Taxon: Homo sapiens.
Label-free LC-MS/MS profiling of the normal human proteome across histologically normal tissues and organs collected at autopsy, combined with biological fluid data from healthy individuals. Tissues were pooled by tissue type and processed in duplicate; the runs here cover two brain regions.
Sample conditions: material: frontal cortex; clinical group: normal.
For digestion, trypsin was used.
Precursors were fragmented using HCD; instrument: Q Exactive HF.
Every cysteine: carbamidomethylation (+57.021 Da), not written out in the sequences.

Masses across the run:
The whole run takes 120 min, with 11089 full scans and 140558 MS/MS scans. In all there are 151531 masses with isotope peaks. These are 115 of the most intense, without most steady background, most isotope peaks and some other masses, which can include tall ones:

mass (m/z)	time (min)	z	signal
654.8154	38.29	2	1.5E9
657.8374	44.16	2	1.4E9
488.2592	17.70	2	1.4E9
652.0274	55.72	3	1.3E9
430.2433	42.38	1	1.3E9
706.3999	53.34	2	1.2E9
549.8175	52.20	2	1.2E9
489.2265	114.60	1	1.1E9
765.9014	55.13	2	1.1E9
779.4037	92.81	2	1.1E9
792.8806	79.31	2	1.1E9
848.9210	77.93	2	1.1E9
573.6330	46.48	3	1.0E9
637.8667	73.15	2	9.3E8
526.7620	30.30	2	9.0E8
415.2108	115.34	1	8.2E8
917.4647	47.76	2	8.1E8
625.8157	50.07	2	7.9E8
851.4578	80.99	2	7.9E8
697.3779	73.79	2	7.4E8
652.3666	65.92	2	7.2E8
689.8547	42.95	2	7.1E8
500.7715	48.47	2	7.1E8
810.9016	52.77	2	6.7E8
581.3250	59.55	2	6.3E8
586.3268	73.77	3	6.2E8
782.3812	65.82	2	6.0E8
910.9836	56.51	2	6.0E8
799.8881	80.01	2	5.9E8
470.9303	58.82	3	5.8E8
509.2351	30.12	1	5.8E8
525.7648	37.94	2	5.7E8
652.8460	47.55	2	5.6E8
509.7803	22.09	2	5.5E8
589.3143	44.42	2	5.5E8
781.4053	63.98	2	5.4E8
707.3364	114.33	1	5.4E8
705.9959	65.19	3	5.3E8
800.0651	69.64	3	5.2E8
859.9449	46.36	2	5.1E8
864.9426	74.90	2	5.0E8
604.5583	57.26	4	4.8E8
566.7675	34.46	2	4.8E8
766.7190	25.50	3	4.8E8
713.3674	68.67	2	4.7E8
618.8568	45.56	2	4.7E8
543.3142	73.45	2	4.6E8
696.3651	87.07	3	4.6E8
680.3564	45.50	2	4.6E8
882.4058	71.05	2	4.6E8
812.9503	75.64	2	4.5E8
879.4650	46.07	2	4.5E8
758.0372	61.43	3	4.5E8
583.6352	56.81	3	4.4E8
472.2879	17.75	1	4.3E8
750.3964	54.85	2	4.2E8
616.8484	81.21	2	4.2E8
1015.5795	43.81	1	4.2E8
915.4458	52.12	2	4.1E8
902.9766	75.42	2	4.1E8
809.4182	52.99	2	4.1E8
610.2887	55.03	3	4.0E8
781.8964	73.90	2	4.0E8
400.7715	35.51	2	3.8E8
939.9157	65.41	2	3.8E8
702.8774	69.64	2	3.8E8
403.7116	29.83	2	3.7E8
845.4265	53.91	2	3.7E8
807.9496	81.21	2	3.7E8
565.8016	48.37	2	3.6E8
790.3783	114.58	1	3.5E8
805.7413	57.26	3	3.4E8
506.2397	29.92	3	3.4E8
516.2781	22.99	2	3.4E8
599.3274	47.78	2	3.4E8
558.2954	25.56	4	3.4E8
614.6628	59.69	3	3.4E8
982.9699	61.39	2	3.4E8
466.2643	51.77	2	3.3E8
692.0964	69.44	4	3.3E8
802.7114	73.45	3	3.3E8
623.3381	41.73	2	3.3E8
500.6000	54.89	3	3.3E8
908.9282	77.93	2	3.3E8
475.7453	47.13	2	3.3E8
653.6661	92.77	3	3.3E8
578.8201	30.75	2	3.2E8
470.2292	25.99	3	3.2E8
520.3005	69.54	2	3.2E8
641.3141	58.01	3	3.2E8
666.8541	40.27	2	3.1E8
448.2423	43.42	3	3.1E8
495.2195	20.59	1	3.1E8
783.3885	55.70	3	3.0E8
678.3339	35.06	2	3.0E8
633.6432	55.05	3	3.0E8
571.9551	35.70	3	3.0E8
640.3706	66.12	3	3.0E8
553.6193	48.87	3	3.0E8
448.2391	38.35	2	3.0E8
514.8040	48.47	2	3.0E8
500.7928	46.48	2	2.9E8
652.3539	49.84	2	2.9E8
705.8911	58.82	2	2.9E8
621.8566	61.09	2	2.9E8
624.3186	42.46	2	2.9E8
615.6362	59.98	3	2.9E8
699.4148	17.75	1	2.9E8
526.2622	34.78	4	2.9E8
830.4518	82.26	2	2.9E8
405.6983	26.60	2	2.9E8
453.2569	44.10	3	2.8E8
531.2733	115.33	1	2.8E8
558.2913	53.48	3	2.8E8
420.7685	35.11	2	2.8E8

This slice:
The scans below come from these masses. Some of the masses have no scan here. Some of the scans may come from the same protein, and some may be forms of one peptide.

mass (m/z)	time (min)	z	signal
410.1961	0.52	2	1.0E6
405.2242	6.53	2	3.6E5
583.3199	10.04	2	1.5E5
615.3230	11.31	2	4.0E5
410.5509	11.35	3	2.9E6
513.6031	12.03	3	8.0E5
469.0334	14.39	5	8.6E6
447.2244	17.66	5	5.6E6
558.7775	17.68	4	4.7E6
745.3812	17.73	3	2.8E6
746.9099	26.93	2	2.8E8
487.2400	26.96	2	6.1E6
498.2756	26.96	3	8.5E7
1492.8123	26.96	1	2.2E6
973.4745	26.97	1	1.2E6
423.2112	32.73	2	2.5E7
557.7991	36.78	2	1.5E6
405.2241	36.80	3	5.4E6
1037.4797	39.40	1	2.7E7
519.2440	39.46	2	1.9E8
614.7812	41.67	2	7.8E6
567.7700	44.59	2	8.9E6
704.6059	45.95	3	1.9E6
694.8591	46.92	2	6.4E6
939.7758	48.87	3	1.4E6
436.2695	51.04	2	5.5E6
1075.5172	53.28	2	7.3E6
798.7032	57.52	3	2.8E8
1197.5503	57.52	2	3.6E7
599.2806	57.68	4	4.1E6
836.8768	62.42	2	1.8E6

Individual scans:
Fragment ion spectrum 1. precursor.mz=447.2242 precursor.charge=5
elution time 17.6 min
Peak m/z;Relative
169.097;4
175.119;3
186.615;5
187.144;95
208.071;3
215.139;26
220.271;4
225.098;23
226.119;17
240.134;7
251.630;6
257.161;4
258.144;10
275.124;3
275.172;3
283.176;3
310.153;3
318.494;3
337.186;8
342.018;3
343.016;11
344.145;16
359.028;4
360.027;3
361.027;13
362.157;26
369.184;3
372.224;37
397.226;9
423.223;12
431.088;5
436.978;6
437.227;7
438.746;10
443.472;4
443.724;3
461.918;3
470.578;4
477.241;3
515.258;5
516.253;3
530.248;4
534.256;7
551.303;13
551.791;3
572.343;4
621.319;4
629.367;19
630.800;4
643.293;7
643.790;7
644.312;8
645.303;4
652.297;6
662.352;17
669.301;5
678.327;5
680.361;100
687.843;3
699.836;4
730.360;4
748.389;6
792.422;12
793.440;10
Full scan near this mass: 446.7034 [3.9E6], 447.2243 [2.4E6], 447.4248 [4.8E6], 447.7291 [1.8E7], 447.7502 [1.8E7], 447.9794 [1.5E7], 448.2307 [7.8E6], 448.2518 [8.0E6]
Peak identities: 275.172 y2 +QK; 372.224 y3 +P; 186.615 y3^2; 572.343 y5 +SL; 629.367 y6 +G; 792.422 y7 +Y; 669.301 b7; 257.161 y2-18; 258.144 y2-17; 621.319 y11-17^2; 643.293 b13-18^2; 643.790 b13-17^2
Proposed peptide: GSGKDSHHPAR(cit)TAHYGSLPQK (confidence 0.20); alternatively GSGKDSHHPARTAHYGSLPQK isolated at M+1 (confidence 0.15)
Either deamidation, or the instrument picked a heavier isotope.
Source protein: Myelin basic protein (MBP, P02686), if the peptide is right

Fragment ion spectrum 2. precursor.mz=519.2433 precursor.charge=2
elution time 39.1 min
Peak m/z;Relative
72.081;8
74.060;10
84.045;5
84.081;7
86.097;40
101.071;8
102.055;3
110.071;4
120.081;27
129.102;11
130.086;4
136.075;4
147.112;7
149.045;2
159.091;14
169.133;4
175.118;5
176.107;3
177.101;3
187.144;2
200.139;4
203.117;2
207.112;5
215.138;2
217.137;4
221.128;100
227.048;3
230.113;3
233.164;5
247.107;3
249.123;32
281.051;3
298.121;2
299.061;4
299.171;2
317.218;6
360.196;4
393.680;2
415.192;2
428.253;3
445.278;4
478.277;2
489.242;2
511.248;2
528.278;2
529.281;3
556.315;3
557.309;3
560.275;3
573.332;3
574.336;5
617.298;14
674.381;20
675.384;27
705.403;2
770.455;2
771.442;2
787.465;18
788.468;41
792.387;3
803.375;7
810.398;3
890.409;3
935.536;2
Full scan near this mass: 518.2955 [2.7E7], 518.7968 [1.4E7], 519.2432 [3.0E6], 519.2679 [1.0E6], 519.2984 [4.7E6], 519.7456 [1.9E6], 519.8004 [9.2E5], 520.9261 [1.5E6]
Peak identities: 175.118 y1 +R; 360.196 y3 +GQ; 489.242 y4 +E; 560.275 y5 +A; 617.298 y6 +G; 803.375 y7 +W; 890.409 y8 +S; 393.680 y7-17^2; 207.112 a2; 84.045 imm E-18; 101.071 imm Q; 102.055 imm E; 120.081 imm F; 159.091 imm W
Proposed peptide: FSWGAEGQR (confidence 0.95)
Source protein: Myelin basic protein (MBP, P02686)

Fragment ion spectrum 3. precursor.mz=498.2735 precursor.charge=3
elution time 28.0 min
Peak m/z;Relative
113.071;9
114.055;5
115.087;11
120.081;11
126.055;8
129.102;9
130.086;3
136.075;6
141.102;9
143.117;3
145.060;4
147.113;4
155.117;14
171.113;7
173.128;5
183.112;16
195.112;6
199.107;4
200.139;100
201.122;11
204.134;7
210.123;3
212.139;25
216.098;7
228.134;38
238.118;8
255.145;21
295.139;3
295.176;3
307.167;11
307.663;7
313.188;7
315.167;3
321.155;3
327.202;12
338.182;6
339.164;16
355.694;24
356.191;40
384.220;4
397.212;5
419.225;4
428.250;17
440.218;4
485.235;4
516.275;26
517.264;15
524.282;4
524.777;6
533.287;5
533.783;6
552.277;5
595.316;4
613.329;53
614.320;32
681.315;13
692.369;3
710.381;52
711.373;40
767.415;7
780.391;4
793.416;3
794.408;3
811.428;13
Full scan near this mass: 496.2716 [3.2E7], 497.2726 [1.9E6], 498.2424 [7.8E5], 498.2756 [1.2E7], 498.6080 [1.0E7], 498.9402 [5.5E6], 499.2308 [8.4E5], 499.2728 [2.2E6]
Peak identities: 147.113 y1 +K; 204.134 y2 +G; 419.225 y4 +SQ; 516.275 y5 +P; 613.329 y6 +P; 307.167 y6^2; 710.381 y7 +P; 355.694 y7^2; 811.428 y8 +T; 533.287 y10^2 +PR(cit); 228.134 b2 +NI; 327.202 b3 +V; 428.250 b4 +T; 129.102 y1-18; 130.086 y1-17; 315.167 y3-17; 595.316 y6-18; 692.369 y7-18; 793.416 y8-18; 794.408 y8-17; 397.212 y8-18^2; 524.282 y10-18^2; 524.777 y10-17^2; 210.123 b2-18; 200.139 a2; 171.113 TP-28 internal; 173.128 VT-28 internal; 183.112 VT-18 internal; 195.112 PP internal; 199.107 TP internal; 201.122 VT internal; 216.098 SQ internal; 255.145 PR(cit) internal; 338.182 TPR(cit)-18 internal; 356.191 TPR(cit) internal
Proposed peptide: NIVTPR(cit)TPPPSQGK (confidence 0.99)
Source protein: Myelin basic protein (MBP, P02686)

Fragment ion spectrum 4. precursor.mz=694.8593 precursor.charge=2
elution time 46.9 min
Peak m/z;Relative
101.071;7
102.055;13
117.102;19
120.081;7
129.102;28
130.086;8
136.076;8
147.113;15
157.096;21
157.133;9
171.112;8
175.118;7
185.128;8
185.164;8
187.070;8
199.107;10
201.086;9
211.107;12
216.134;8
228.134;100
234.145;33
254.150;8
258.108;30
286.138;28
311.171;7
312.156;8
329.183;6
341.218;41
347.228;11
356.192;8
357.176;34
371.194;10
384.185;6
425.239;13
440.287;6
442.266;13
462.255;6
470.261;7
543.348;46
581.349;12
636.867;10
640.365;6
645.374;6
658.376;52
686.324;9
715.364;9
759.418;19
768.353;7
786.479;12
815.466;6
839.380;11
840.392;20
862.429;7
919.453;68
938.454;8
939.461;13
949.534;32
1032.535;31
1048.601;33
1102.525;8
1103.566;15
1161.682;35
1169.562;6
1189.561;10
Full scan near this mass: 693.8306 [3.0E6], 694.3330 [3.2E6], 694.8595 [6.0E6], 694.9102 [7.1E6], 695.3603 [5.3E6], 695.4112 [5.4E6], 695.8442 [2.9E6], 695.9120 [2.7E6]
Peak identities: 147.113 y1 +K; 234.145 y2 +S; 543.348 y5 +PLV; 658.376 y6 +D; 759.418 y7 +T; 919.453 y8 +C; 1032.535 y9 +I; 1103.566 y10 +A; 157.096 b2 +VG; 286.138 b3 +E; 357.176 b4 +A; 470.261 b5 +I; 130.086 y1-17; 216.134 y2-18; 640.365 y6-18; 129.102 a2; 329.183 a4; 442.266 a5; 258.108 GEA internal; 371.194 GEAI internal; 425.239 DPLV internal; 102.055 imm E
Proposed peptide: VGEAICTDPLVSK (confidence 0.99)
Source protein: Succinate-semialdehyde dehydrogenase, mitochondrial (ALDH5A1, P51649)

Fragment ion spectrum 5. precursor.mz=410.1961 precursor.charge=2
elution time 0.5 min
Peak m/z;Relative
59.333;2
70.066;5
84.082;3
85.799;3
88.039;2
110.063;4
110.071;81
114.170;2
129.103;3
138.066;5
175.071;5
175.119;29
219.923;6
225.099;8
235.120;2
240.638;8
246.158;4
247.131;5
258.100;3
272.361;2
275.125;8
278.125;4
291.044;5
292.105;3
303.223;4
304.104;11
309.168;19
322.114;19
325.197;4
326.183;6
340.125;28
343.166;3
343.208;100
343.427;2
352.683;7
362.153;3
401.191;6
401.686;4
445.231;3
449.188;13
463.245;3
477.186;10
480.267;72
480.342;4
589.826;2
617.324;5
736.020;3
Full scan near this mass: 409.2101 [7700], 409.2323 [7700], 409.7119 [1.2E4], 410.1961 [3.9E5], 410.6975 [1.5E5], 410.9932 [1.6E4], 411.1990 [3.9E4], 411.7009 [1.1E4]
Peak identities: 175.119 y1 +R; 246.158 y2 +A; 343.208 y3 +P; 480.267 y4 +H; 240.638 y4^2; 617.324 y5 +H; 309.168 y5^2; 352.683 y6^2 +S; 340.125 b3 +DSH; 477.186 b4 +H; 325.197 y3-18; 326.183 y3-17; 463.245 y4-17; 322.114 b3-18; 88.039 a1; 175.071 a2; 449.188 a4; 401.191 parent-18^2; 401.686 parent-17^2; 225.099 SH internal; 235.120 HP internal; 247.131 HH-28 internal; 275.125 HH internal; 70.066 imm P; 110.071 imm H
Proposed peptide: DSHHPAR (confidence 0.99)
Source protein: Myelin basic protein (MBP, P02686)

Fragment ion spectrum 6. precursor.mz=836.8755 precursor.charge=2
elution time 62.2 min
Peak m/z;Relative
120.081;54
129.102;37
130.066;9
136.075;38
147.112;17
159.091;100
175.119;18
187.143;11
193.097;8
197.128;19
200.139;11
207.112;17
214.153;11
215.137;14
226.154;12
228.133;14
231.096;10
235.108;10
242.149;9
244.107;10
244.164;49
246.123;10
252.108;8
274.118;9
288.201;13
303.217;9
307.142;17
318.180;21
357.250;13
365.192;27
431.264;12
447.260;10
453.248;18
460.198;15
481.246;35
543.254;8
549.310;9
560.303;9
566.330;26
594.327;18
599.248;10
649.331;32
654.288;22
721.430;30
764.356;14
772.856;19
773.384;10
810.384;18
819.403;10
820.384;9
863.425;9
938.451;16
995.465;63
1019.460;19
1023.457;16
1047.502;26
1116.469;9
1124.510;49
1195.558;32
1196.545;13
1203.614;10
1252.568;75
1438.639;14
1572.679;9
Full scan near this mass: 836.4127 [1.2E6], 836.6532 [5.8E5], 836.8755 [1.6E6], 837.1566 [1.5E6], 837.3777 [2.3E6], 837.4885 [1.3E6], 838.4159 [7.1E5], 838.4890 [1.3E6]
Against scan 2, this peptide measures about 635.26 Da heavier. Shifted by that mass: scan 2's y1 to 810.384 (y8 here), y3 to 995.465 (y10 here), y4 to 1124.510 (y11 here), y5 to 1195.558 (y12 here), y6 to 1252.568 (y13 here).
Peak identities: 654.288 y7; 810.384 y8 +R; 938.451 y9 +Q; 995.465 y10 +G; 1124.510 y11 +E; 1195.558 y12 +A; 1252.568 y13 +G; 1438.639 y14 +W; 235.108 b2 +FS; 1019.460 b9; 460.198 b4-18; 207.112 a2; 244.107 WG internal; 246.123 SW-28 internal; 274.118 SW internal; 120.081 imm F; 136.075 imm Y; 159.091 imm W
Proposed peptide: FSWGAEGQRPGFGYGG (confidence 0.99)
Source protein: Myelin basic protein (MBP, P02686)

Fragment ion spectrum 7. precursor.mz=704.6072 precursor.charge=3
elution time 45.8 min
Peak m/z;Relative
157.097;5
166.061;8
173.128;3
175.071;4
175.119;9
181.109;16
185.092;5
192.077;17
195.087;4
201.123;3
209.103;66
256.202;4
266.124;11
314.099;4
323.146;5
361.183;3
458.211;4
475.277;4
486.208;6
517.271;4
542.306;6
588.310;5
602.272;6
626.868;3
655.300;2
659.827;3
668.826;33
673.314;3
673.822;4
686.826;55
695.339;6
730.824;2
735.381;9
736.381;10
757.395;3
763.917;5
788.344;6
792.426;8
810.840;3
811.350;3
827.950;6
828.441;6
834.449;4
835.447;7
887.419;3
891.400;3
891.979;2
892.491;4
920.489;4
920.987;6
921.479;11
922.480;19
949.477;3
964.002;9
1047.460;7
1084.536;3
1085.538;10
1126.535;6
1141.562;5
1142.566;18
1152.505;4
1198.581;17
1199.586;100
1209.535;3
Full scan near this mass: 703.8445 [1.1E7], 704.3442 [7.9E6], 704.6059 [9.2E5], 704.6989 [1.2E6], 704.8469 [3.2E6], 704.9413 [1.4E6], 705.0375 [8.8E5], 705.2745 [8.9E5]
Peak identities: 602.272 y5; 788.344 y6 +W; 887.419 y7 +V; 730.824 y12^2; 810.840 y13^2 +C; 314.099 b3-18; 175.071 a2
Proposed peptide: DSECCGDQLCVWGHCTK (confidence 0.90)
Source protein: Dickkopf-related protein 3 (DKK3, Q9UBP4)

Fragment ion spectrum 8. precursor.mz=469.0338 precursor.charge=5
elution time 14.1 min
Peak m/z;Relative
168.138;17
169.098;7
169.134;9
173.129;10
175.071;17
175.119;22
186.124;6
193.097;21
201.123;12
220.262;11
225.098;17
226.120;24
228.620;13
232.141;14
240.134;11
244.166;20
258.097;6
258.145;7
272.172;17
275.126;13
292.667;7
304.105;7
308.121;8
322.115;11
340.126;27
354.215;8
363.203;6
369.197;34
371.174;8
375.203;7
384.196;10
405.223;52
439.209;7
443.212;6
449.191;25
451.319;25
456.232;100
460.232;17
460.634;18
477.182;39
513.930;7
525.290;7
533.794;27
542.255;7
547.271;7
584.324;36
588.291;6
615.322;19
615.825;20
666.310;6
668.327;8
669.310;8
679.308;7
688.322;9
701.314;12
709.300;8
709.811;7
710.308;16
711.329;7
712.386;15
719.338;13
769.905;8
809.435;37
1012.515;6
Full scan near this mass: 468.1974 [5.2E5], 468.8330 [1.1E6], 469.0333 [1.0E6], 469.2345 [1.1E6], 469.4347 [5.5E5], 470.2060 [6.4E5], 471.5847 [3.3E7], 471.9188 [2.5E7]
Peak identities: 175.119 y1 +R; 232.141 y2 +G; 369.197 y3 +H; 456.232 y4 +S; 228.620 y4^2; 584.324 y5 +K; 292.667 y5^2; 712.386 y6 +Q; 809.435 y7 +P; 405.223 y7^2; 533.794 y10^2 +GSL; 615.322 y11^2 +Y; 769.905 y14^2 +TAH; 340.126 b3 +DSH; 477.182 b4 +H; 439.209 y4-17; 322.115 b3-18; 175.071 a2; 449.191 a4; 169.098 PA internal; 173.129 SL-28 internal; 201.123 SL internal; 225.098 SH internal; 226.120 PQ internal; 240.134 GSL-18 internal; 258.145 GSL internal; 275.126 HH internal; 354.215 PQK internal; 615.825 y11^2 M+1
Proposed peptide: DSHHPARTAHYGSLPQKSHGR isolated at M+2 (confidence 0.90)
Source protein: Myelin basic protein (MBP, P02686)

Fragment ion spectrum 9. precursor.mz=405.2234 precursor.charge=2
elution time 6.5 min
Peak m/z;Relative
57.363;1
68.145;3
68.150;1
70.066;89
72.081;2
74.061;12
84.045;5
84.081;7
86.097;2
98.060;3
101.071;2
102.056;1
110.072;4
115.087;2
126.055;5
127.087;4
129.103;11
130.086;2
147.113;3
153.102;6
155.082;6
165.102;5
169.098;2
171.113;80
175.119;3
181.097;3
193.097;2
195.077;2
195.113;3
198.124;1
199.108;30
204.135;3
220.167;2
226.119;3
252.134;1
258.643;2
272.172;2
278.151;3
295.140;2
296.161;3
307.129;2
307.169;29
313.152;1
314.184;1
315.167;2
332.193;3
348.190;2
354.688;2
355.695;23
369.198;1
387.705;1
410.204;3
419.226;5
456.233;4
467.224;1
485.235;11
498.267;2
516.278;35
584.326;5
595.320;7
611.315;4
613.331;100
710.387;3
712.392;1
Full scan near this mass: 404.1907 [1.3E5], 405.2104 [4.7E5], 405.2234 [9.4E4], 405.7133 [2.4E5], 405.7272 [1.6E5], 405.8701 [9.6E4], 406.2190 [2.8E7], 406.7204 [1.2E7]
Peak identities: 175.119 y1 +R; 369.198 y3 +HG; 456.233 y4 +S; 584.326 y5 +K; 712.392 y6 +Q; 226.119 b2 +PQ; 198.124 a2; 70.066 imm P; 84.045 imm Q-17; 84.081 imm K-17; 101.071 imm Q; 110.072 imm H
Proposed peptide: PQKSHGR (confidence 0.70)
Source protein: Myelin basic protein (MBP, P02686), if the peptide is right

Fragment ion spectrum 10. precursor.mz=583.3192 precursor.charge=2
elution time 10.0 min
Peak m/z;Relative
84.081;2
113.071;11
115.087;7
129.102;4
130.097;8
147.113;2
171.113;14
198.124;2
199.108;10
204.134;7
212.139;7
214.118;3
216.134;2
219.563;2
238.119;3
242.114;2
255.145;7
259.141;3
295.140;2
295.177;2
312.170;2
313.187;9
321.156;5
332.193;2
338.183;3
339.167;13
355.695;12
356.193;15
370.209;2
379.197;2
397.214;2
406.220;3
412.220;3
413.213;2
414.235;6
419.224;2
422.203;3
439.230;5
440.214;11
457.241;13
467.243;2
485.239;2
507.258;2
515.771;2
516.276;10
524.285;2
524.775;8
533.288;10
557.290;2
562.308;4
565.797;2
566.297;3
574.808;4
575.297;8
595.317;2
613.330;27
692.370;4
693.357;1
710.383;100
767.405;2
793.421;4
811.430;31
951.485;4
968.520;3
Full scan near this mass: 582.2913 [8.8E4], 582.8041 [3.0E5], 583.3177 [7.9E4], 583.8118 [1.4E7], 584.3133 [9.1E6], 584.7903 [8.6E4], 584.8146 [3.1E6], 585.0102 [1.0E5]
Relative to scan 3, the neutral mass is about 327.17 Da lighter. The peaks in common include scan 3's y1, y2, y4, y5, y6, y7, y7^2 and y8.
Peak identities: 147.113 y1 +K; 204.134 y2 +G; 332.193 y3 +Q; 419.224 y4 +S; 516.276 y5 +P; 613.330 y6 +P; 710.383 y7 +P; 355.695 y7^2; 811.430 y8 +T; 406.220 y8^2; 199.108 b2 +TP; 129.102 y1-18; 595.317 y6-18; 692.370 y7-18; 693.357 y7-17; 793.421 y8-18; 397.214 y8-18^2; 524.285 y10-17^2; 338.183 b3-17; 439.230 b4-17; 171.113 a2; 574.808 parent-17^2; 379.197 PPPS internal; 507.258 PPPSQ internal; 84.081 imm K-17
Proposed peptide: TPRTPPPSQGK (confidence 0.99)
Source protein: Myelin basic protein (MBP, P02686)

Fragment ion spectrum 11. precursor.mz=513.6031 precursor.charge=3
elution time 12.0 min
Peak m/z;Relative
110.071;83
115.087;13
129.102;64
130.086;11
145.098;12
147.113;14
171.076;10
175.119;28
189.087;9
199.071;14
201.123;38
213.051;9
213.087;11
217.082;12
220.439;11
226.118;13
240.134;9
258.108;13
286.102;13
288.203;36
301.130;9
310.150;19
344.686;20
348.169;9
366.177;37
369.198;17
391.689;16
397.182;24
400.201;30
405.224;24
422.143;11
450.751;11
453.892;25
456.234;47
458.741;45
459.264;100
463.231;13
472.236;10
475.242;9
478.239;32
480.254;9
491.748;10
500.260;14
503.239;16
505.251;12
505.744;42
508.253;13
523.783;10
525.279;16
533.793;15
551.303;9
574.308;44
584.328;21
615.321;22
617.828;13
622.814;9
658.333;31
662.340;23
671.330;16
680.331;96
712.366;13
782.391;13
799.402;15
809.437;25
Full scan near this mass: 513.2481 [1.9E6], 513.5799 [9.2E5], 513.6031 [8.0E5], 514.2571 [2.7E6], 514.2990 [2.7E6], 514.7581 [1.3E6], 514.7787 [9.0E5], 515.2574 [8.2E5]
Peak identities: 175.119 y1 +R; 369.198 y3 +HG; 456.234 y4 +S; 584.328 y5 +K; 809.437 y7 +PQ; 405.224 y7^2; 533.793 y10^2 +GSL; 615.321 y11^2 +Y; 310.150 b3 +TAH; 478.239 b9^2; 525.279 y10-17^2; 145.098 a2; 110.071 imm H
Proposed peptide: TAHYGSLPQKSHGR (confidence 0.90)
Source protein: Myelin basic protein (MBP, P02686)

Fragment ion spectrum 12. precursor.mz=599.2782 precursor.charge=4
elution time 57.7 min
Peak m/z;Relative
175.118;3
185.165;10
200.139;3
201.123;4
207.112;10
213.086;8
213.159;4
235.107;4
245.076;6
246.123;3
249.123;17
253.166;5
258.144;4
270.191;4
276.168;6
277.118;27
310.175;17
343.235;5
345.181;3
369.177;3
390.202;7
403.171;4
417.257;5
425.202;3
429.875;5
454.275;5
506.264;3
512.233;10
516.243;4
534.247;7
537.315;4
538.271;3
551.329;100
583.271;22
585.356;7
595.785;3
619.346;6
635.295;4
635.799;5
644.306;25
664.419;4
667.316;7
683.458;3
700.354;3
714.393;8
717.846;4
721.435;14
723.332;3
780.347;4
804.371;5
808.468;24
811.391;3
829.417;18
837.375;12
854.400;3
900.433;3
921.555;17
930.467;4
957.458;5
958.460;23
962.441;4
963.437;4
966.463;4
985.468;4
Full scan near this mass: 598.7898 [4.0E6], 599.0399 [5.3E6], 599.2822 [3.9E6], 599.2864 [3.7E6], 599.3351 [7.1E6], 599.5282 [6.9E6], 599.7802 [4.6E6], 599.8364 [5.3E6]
Peak identities: 310.175 y2 +YK; 425.202 y3 +D; 512.233 y4 +S; 583.271 y5 +A; 854.400 y8 +GGR(cit); 235.107 b2 +FS; 723.332 y6-17; 780.347 y7-17; 837.375 y8-17; 403.171 b3-18; 207.112 a2
Proposed peptide: FSWGAEGQRPGFGYGGR(cit)ASDYK (confidence 0.40)
Source protein: Myelin basic protein (MBP, P02686), if the peptide is right

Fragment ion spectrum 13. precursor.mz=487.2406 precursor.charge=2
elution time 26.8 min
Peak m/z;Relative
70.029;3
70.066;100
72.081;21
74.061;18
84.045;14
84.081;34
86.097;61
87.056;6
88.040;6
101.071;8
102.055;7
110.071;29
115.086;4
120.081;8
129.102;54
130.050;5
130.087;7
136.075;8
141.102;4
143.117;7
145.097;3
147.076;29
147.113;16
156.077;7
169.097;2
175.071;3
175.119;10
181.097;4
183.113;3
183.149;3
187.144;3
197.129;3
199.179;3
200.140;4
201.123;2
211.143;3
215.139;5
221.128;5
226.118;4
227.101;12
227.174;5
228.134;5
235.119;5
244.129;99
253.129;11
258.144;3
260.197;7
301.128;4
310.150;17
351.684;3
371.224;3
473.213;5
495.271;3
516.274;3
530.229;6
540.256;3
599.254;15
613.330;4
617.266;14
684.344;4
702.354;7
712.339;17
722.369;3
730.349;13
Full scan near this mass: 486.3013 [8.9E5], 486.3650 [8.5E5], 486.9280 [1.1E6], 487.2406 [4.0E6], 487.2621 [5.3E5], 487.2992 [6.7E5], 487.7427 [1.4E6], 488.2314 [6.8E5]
Peak identities: 147.076 y1 +Q; 244.129 y2 +P; 310.150 b3 +TAH; 473.213 b4 +Y; 530.229 b5 +G; 617.266 b6 +S; 730.349 b7 +L; 130.050 y1-17; 226.118 y2-18; 227.101 y2-17; 599.254 b6-18; 712.339 b7-18; 74.061 a1; 145.097 a2; 702.354 a7; 183.113 SL-18 internal; 183.149 LP-28 internal; 201.123 SL internal; 211.143 LP internal; 258.144 GSL internal; 301.128 HY internal; 70.066 imm P; 84.045 imm Q-17; 86.097 imm L/I; 101.071 imm Q; 110.071 imm H; 136.075 imm Y
Proposed peptide: TAHYGSLPQ (confidence 0.99)
Source protein: Myelin basic protein (MBP, P02686)

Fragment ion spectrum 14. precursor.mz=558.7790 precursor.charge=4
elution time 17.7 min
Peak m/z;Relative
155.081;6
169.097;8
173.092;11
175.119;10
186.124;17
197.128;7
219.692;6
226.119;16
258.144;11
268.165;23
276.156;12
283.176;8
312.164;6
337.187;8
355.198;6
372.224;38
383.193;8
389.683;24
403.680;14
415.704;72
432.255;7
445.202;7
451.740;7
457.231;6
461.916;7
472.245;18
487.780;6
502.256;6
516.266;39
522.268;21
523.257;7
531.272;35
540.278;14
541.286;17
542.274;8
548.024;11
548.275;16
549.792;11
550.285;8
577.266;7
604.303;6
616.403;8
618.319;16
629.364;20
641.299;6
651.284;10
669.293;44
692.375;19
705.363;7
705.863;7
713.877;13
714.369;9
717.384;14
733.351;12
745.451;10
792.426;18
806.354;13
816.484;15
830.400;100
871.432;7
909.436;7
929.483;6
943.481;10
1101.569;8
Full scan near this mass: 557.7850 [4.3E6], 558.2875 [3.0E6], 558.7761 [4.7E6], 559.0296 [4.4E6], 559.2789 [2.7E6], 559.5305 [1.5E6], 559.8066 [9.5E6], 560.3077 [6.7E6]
Peak identities: 372.224 y3 +PQK; 629.364 y6 +GSL; 792.426 y7 +Y; 929.483 y8 +H; 1101.569 y10 +TA; 713.877 y13^2 +PAR(cit); 445.202 b5; 669.293 b7 +SH; 806.354 b8 +H; 403.680 b8^2; 258.144 y2-17; 355.198 y3-17; 705.363 y13-17^2; 312.164 b4-18; 651.284 b7-18; 641.299 a7; 705.863 y13-17^2 M+1
Proposed peptide: GSGKDSHHPAR(cit)TAHYGSLPQK (confidence 0.40)
Source protein: Myelin basic protein (MBP, P02686), if the peptide is right

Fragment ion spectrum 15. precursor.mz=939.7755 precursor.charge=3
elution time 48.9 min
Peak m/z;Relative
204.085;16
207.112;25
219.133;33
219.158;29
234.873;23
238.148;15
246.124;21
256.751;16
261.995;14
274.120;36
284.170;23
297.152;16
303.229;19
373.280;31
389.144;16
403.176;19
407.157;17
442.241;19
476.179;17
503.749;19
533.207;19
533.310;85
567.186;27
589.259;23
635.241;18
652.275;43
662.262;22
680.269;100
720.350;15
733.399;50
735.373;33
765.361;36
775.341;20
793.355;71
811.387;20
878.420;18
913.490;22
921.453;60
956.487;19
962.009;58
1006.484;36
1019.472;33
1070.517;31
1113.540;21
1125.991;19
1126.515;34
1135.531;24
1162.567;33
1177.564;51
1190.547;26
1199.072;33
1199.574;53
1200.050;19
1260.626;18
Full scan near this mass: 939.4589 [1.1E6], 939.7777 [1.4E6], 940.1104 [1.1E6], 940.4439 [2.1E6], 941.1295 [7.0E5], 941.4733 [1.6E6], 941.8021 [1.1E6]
Peak identities: 284.170 y2 +HK; 442.241 y4 +SA; 733.399 y6 +YK; 1006.484 y9 +ASD; 503.749 y9^2; 720.350 y13^2; 1070.517 y20^2; 1199.072 y23^2 +GAE; 1126.515 y21-17^2; 1190.547 y23-17^2; 403.176 b3-18; 207.112 a2; 1199.574 y23^2 M+1
Proposed peptide: FSWGAEGQ(deam)RPGFGYGGRASDYKSAHK (confidence 0.80)
Source protein: Myelin basic protein (MBP, P02686), if the peptide is right

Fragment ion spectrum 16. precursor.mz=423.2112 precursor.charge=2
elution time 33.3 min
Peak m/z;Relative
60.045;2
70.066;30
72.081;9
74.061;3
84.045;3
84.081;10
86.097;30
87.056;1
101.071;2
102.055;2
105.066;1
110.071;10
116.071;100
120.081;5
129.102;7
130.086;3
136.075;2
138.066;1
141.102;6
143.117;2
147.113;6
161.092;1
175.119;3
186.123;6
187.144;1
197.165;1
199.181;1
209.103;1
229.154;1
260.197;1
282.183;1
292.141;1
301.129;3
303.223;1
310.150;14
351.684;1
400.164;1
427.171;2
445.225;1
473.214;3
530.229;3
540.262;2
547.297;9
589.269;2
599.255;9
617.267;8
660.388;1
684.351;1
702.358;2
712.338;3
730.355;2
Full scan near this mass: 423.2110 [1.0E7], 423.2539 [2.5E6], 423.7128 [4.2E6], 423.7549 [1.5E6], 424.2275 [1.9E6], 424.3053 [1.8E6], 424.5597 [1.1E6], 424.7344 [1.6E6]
Against scan 13, this peptide measures about 128.06 Da lighter. Recurring here: scan 13's b3, b4, b6 and b7. Moved by the same mass: that scan's y2 to 116.071 (y1 here).
Peak identities: 116.071 y1 +P; 229.154 y2 +L; 310.150 b3 +TAH; 473.214 b4 +Y; 617.267 b6 +GS; 730.355 b7 +L; 292.141 b3-18; 599.255 b6-18; 712.338 b7-18; 74.061 a1; 589.269 a6; 702.358 a7; 209.103 AH internal; 301.129 HY internal; 60.045 imm S; 70.066 imm P; 86.097 imm L/I; 110.071 imm H; 136.075 imm Y
Proposed peptide: TAHYGSLP (confidence 0.98)
Source protein: Myelin basic protein (MBP, P02686)

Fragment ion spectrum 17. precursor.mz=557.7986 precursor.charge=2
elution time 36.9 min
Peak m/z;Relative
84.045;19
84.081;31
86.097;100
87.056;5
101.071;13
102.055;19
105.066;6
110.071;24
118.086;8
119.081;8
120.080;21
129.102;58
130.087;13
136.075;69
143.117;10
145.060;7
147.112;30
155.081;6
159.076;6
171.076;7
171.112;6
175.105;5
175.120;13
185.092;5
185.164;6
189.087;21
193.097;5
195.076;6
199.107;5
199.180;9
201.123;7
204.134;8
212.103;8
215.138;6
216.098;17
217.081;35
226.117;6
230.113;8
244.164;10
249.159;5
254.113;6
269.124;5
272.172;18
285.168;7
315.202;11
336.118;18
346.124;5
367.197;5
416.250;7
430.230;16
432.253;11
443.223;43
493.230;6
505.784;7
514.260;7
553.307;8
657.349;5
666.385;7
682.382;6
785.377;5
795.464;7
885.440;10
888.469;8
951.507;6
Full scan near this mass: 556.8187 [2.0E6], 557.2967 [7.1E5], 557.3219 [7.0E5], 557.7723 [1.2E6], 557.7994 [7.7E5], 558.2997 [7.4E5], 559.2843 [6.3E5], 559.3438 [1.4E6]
Peak identities: 147.112 y1 +K; 315.202 y3 +PA; 416.250 y4 +T; 553.307 y5 +H; 666.385 y6 +I; 336.118 b3 +YGD; 129.102 y1-18; 130.087 y1-17; 201.123 y2-17; 193.097 a2; 84.081 imm K-17; 86.097 imm L/I; 110.071 imm H; 136.075 imm Y
Proposed peptide: YGDIIHTPAK (confidence 0.95)
Source protein: Succinate-semialdehyde dehydrogenase, mitochondrial (ALDH5A1, P51649)

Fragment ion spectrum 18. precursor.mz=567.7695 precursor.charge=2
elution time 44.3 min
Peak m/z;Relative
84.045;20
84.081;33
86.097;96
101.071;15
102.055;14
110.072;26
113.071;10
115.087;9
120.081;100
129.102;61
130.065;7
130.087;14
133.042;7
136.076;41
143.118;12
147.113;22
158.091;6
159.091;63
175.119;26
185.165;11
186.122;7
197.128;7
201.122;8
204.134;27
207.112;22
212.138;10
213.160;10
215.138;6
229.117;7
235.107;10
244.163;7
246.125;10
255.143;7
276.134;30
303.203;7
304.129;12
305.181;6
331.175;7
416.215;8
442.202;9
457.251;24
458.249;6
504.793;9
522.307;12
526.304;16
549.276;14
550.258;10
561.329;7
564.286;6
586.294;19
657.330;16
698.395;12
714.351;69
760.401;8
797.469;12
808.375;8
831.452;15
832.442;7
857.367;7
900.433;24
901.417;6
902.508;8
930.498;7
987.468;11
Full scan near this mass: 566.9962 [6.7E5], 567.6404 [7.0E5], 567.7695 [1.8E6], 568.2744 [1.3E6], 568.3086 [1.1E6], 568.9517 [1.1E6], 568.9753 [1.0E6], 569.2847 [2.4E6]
Against scan 2, this peptide measures about 97.05 Da heavier. Moved by the same mass: scan 2's y3 to 457.251 (y4 here), y4 to 586.294 (y5 here), y5 to 657.330 (y6 here), y6 to 714.351 (y7 here), y7 to 900.433 (y8 here).
Peak identities: 457.251 y4; 586.294 y5 +E; 657.330 y6 +A; 714.351 y7 +G; 900.433 y8 +W; 987.468 y9 +S; 235.107 b2 +FS; 255.143 y2-17; 442.202 y8-17^2; 207.112 a2; 84.045 imm E-18; 101.071 imm Q; 102.055 imm E; 120.081 imm F; 159.091 imm W
Proposed peptide: FSWGAEGQRP (confidence 0.99)
Source protein: Myelin basic protein (MBP, P02686)

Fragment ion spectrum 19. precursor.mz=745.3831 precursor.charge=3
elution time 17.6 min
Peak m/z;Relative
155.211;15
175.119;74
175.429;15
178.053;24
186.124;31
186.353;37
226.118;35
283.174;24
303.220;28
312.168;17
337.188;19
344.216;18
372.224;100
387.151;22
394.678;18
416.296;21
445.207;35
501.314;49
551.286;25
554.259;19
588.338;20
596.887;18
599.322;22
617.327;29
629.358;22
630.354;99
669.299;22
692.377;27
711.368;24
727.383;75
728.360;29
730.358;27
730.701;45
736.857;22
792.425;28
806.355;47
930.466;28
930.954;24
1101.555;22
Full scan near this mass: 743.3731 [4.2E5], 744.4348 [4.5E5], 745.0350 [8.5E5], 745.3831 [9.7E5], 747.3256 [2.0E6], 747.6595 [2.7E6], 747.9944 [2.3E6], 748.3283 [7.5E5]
Peak identities: 372.224 y3 +PQK; 629.358 y6 +GSL; 792.425 y7 +Y; 1101.555 y10 +TAH; 551.286 y10^2; 445.207 b5; 669.299 b7 +SH; 806.355 b8 +H; 930.466 b18^2; 312.168 b4-18; 394.678 b8-18^2
Proposed peptide: GSGKDSHHPARTAHYGSLPQK isolated at M+3 (confidence 0.70)
Source protein: Myelin basic protein (MBP, P02686), if the peptide is right

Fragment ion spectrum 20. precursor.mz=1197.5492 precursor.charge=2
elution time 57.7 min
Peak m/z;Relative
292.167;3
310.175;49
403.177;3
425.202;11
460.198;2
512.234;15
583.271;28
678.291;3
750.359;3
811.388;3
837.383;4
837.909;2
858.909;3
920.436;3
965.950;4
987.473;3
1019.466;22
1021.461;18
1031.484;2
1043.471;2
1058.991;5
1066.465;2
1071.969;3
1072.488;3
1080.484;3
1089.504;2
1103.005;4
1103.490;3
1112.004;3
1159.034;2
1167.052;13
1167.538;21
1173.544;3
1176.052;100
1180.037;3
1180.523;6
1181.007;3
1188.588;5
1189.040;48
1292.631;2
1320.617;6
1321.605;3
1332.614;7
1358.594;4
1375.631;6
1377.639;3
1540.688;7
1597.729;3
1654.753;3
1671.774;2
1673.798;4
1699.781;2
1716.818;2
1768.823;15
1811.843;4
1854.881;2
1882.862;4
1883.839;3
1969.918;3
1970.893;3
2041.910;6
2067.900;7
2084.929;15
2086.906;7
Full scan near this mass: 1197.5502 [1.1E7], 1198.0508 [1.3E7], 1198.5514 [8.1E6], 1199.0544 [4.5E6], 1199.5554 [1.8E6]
Compared with scan 6, the neutral mass is about 721.35 Da heavier. Shared peaks include scan 6's b9. Moved by the same mass: scan 6's y7 to 1375.631 (y13 here), y10 to 1716.818 (y16 here).
Peak identities: 310.175 y2 +YK; 425.202 y3 +D; 512.234 y4 +S; 583.271 y5 +A; 1375.631 y13; 1716.818 y16 +GQR; 858.909 y16^2; 987.473 y19^2 +GAE; 1080.484 y20^2 +W; 678.291 b6; 1019.466 b9 +GQR; 1173.544 b11 +PG; 1320.617 b12 +F; 1377.639 b13 +G; 1540.688 b14 +Y; 1597.729 b15 +G; 1654.753 b16 +G; 1811.843 b17 +R(cit); 1882.862 b18 +A; 1969.918 b19 +S; 2084.929 b20 +D; 292.167 y2-18; 837.383 y8-17; 1358.594 y13-17; 1699.781 y16-17; 1071.969 y20-17^2; 403.177 b3-18; 460.198 b4-18; 2067.900 b20-17; 1854.881 a18; 1189.040 parent-17^2
Proposed peptide: FSWGAEGQRPGFGYGGR(cit)ASDYK (confidence 0.90)
Source protein: Myelin basic protein (MBP, P02686)

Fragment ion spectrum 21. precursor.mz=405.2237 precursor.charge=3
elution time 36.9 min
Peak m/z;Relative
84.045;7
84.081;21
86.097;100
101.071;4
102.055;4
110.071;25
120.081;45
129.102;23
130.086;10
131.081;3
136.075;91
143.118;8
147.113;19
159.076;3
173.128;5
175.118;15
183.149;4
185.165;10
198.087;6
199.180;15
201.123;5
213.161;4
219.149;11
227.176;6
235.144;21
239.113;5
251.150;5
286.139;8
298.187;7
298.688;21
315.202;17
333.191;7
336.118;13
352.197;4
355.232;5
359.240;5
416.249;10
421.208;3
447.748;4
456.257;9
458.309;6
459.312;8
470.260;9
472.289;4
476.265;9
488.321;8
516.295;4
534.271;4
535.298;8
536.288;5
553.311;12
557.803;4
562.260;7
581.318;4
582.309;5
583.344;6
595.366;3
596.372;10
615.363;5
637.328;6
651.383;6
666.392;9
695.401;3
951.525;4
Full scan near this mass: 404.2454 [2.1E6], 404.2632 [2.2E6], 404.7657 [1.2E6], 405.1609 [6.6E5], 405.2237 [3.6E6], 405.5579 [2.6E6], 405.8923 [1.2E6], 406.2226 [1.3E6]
Against scan 17, this peptide measures about 99.07 Da heavier. The two peak together, so the shorter may have broken off the longer in the ion source. Shared peaks include that scan's y1, y3, y4, y5 and y6.
Peak identities: 147.113 y1 +K; 315.202 y3 +PA; 416.249 y4 +T; 553.311 y5 +H; 666.392 y6 +I; 951.525 y9 +GDI; 476.265 y9^2; 557.803 y10^2 +Y; 129.102 y1-18; 130.086 y1-17; 201.123 y2-17; 535.298 y5-18; 536.288 y5-17; 235.144 a2; 199.180 II-28 internal; 227.176 II internal; 239.113 HT internal; 251.150 IH internal; 286.139 GDI internal; 336.118 YGD internal; 352.197 IHT internal; 84.081 imm K-17; 86.097 imm L/I; 110.071 imm H; 136.075 imm Y
Proposed peptide: VYGDIIHTPAK (confidence 0.99)
Source protein: Succinate-semialdehyde dehydrogenase, mitochondrial (ALDH5A1, P51649)

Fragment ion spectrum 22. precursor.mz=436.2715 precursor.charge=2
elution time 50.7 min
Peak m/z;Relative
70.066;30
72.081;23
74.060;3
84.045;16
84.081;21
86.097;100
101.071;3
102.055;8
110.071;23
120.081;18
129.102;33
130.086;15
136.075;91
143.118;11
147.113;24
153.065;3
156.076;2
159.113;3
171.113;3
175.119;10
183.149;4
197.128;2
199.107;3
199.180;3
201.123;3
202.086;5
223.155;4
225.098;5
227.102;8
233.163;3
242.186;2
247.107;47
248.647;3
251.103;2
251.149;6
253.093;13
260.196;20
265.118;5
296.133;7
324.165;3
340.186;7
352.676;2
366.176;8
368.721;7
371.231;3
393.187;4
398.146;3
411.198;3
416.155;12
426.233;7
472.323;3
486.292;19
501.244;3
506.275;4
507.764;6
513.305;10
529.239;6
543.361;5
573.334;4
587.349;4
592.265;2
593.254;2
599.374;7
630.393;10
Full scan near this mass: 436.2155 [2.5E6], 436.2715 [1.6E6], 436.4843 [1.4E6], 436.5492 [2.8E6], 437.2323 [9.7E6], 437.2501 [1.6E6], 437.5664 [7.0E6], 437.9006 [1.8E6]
Peak identities: 175.119 y1 +R; 472.323 y4 +ALL; 543.361 y5 +A; 630.393 y6 +S; 101.071 a2; 86.097 imm L/I
Proposed peptide: AGLSAALLR (confidence 0.65)
Source protein: Succinate-semialdehyde dehydrogenase, mitochondrial (ALDH5A1, P51649), if the peptide is right

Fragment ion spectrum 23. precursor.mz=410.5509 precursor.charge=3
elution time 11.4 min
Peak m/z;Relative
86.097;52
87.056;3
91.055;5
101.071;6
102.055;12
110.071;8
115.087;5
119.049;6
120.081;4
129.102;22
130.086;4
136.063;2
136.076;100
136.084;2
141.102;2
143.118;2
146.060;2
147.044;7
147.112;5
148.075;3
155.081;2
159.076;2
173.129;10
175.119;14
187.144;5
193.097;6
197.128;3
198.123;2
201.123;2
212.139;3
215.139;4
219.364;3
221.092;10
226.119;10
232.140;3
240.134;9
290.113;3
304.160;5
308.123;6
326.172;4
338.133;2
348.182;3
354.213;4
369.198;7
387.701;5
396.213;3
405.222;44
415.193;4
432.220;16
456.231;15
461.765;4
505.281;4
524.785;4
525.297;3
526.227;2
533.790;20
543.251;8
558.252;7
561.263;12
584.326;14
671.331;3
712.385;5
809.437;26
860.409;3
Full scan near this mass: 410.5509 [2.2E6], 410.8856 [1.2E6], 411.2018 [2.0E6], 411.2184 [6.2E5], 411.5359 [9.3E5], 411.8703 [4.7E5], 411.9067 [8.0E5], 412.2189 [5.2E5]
Relative to scan 11, this peptide measures about 309.16 Da lighter. Shared peaks include scan 11's y1, y3, y4, y5, y7, y7^2 and y10^2.
Peak identities: 175.119 y1 +R; 232.140 y2 +G; 369.198 y3 +H; 456.231 y4 +S; 584.326 y5 +K; 712.385 y6 +Q; 809.437 y7 +P; 405.222 y7^2; 461.765 y8^2 +L; 505.281 y9^2 +S; 533.790 y10^2 +G; 221.092 b2 +YG; 308.123 b3 +S; 348.182 y6-17^2; 396.213 y7-18^2; 524.785 y10-18^2; 290.113 b3-18; 193.097 a2; 173.129 SL-28 internal; 198.123 PQ-28 internal; 201.123 SL internal; 226.119 PQ internal; 354.213 PQK internal; 86.097 imm L/I; 101.071 imm Q; 110.071 imm H; 136.076 imm Y
Proposed peptide: YGSLPQKSHGR (confidence 0.99)
Source protein: Myelin basic protein (MBP, P02686)

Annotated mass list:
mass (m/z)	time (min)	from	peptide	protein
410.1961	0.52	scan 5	DSHHPAR	MBP
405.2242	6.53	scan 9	PQKSHGR (uncertain)	MBP, if the peptide is right
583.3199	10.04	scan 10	TPRTPPPSQGK	MBP
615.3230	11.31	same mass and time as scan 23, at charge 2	YGSLPQKSHGR	MBP
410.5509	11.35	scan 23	YGSLPQKSHGR	MBP
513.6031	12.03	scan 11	TAHYGSLPQKSHGR	MBP
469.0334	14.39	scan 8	DSHHPARTAHYGSLPQKSHGR isolated at M+2	MBP
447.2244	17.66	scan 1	GSGKDSHHPAR(cit)TAHYGSLPQK (only a guess)	MBP, if the peptide is right
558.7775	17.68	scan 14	GSGKDSHHPAR(cit)TAHYGSLPQK (only a guess)	MBP, if the peptide is right
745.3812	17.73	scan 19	GSGKDSHHPARTAHYGSLPQK isolated at M+3 (uncertain)	MBP, if the peptide is right
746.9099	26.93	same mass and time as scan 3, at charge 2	NIVTPR(cit)TPPPSQGK	MBP
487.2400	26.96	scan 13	TAHYGSLPQ	MBP
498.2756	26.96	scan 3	NIVTPR(cit)TPPPSQGK	MBP
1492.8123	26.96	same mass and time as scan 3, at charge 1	NIVTPR(cit)TPPPSQGK	MBP
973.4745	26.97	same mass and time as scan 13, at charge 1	TAHYGSLPQ	MBP
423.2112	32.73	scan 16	TAHYGSLP	MBP
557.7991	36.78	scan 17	YGDIIHTPAK	ALDH5A1
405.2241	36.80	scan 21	VYGDIIHTPAK	ALDH5A1
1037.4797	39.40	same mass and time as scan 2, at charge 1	FSWGAEGQR	MBP
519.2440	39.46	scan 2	FSWGAEGQR	MBP
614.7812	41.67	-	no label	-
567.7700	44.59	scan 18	FSWGAEGQRP	MBP
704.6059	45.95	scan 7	DSECCGDQLCVWGHCTK	DKK3
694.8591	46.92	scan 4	VGEAICTDPLVSK	ALDH5A1
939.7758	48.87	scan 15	FSWGAEGQ(deam)RPGFGYGGRASDYKSAHK (uncertain)	MBP, if the peptide is right
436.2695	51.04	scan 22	AGLSAALLR (uncertain)	ALDH5A1, if the peptide is right
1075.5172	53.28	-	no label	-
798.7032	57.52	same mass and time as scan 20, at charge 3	FSWGAEGQRPGFGYGGR(cit)ASDYK	MBP
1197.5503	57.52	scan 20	FSWGAEGQRPGFGYGGR(cit)ASDYK	MBP
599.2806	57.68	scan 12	FSWGAEGQRPGFGYGGR(cit)ASDYK (only a guess)	MBP, if the peptide is right
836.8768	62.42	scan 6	FSWGAEGQRPGFGYGG	MBP

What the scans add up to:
- Scans 2, 3, 5, 6, 8, 10, 11, 13, 16, 18, 20 and 23: 12 peptides of Myelin basic protein (MBP, P02686). These scans cover residues 193-213, 226-239 and 248-269 of its 304 residues. Scans 1, 9, 12, 14, 15 and 19 may belong here too.
- Scans 4, 17 and 21: 3 peptides of Succinate-semialdehyde dehydrogenase, mitochondrial (ALDH5A1, P51649). These scans cover residues 174-184 and 267-279 of its 535 residues. Scan 22 may belong here too.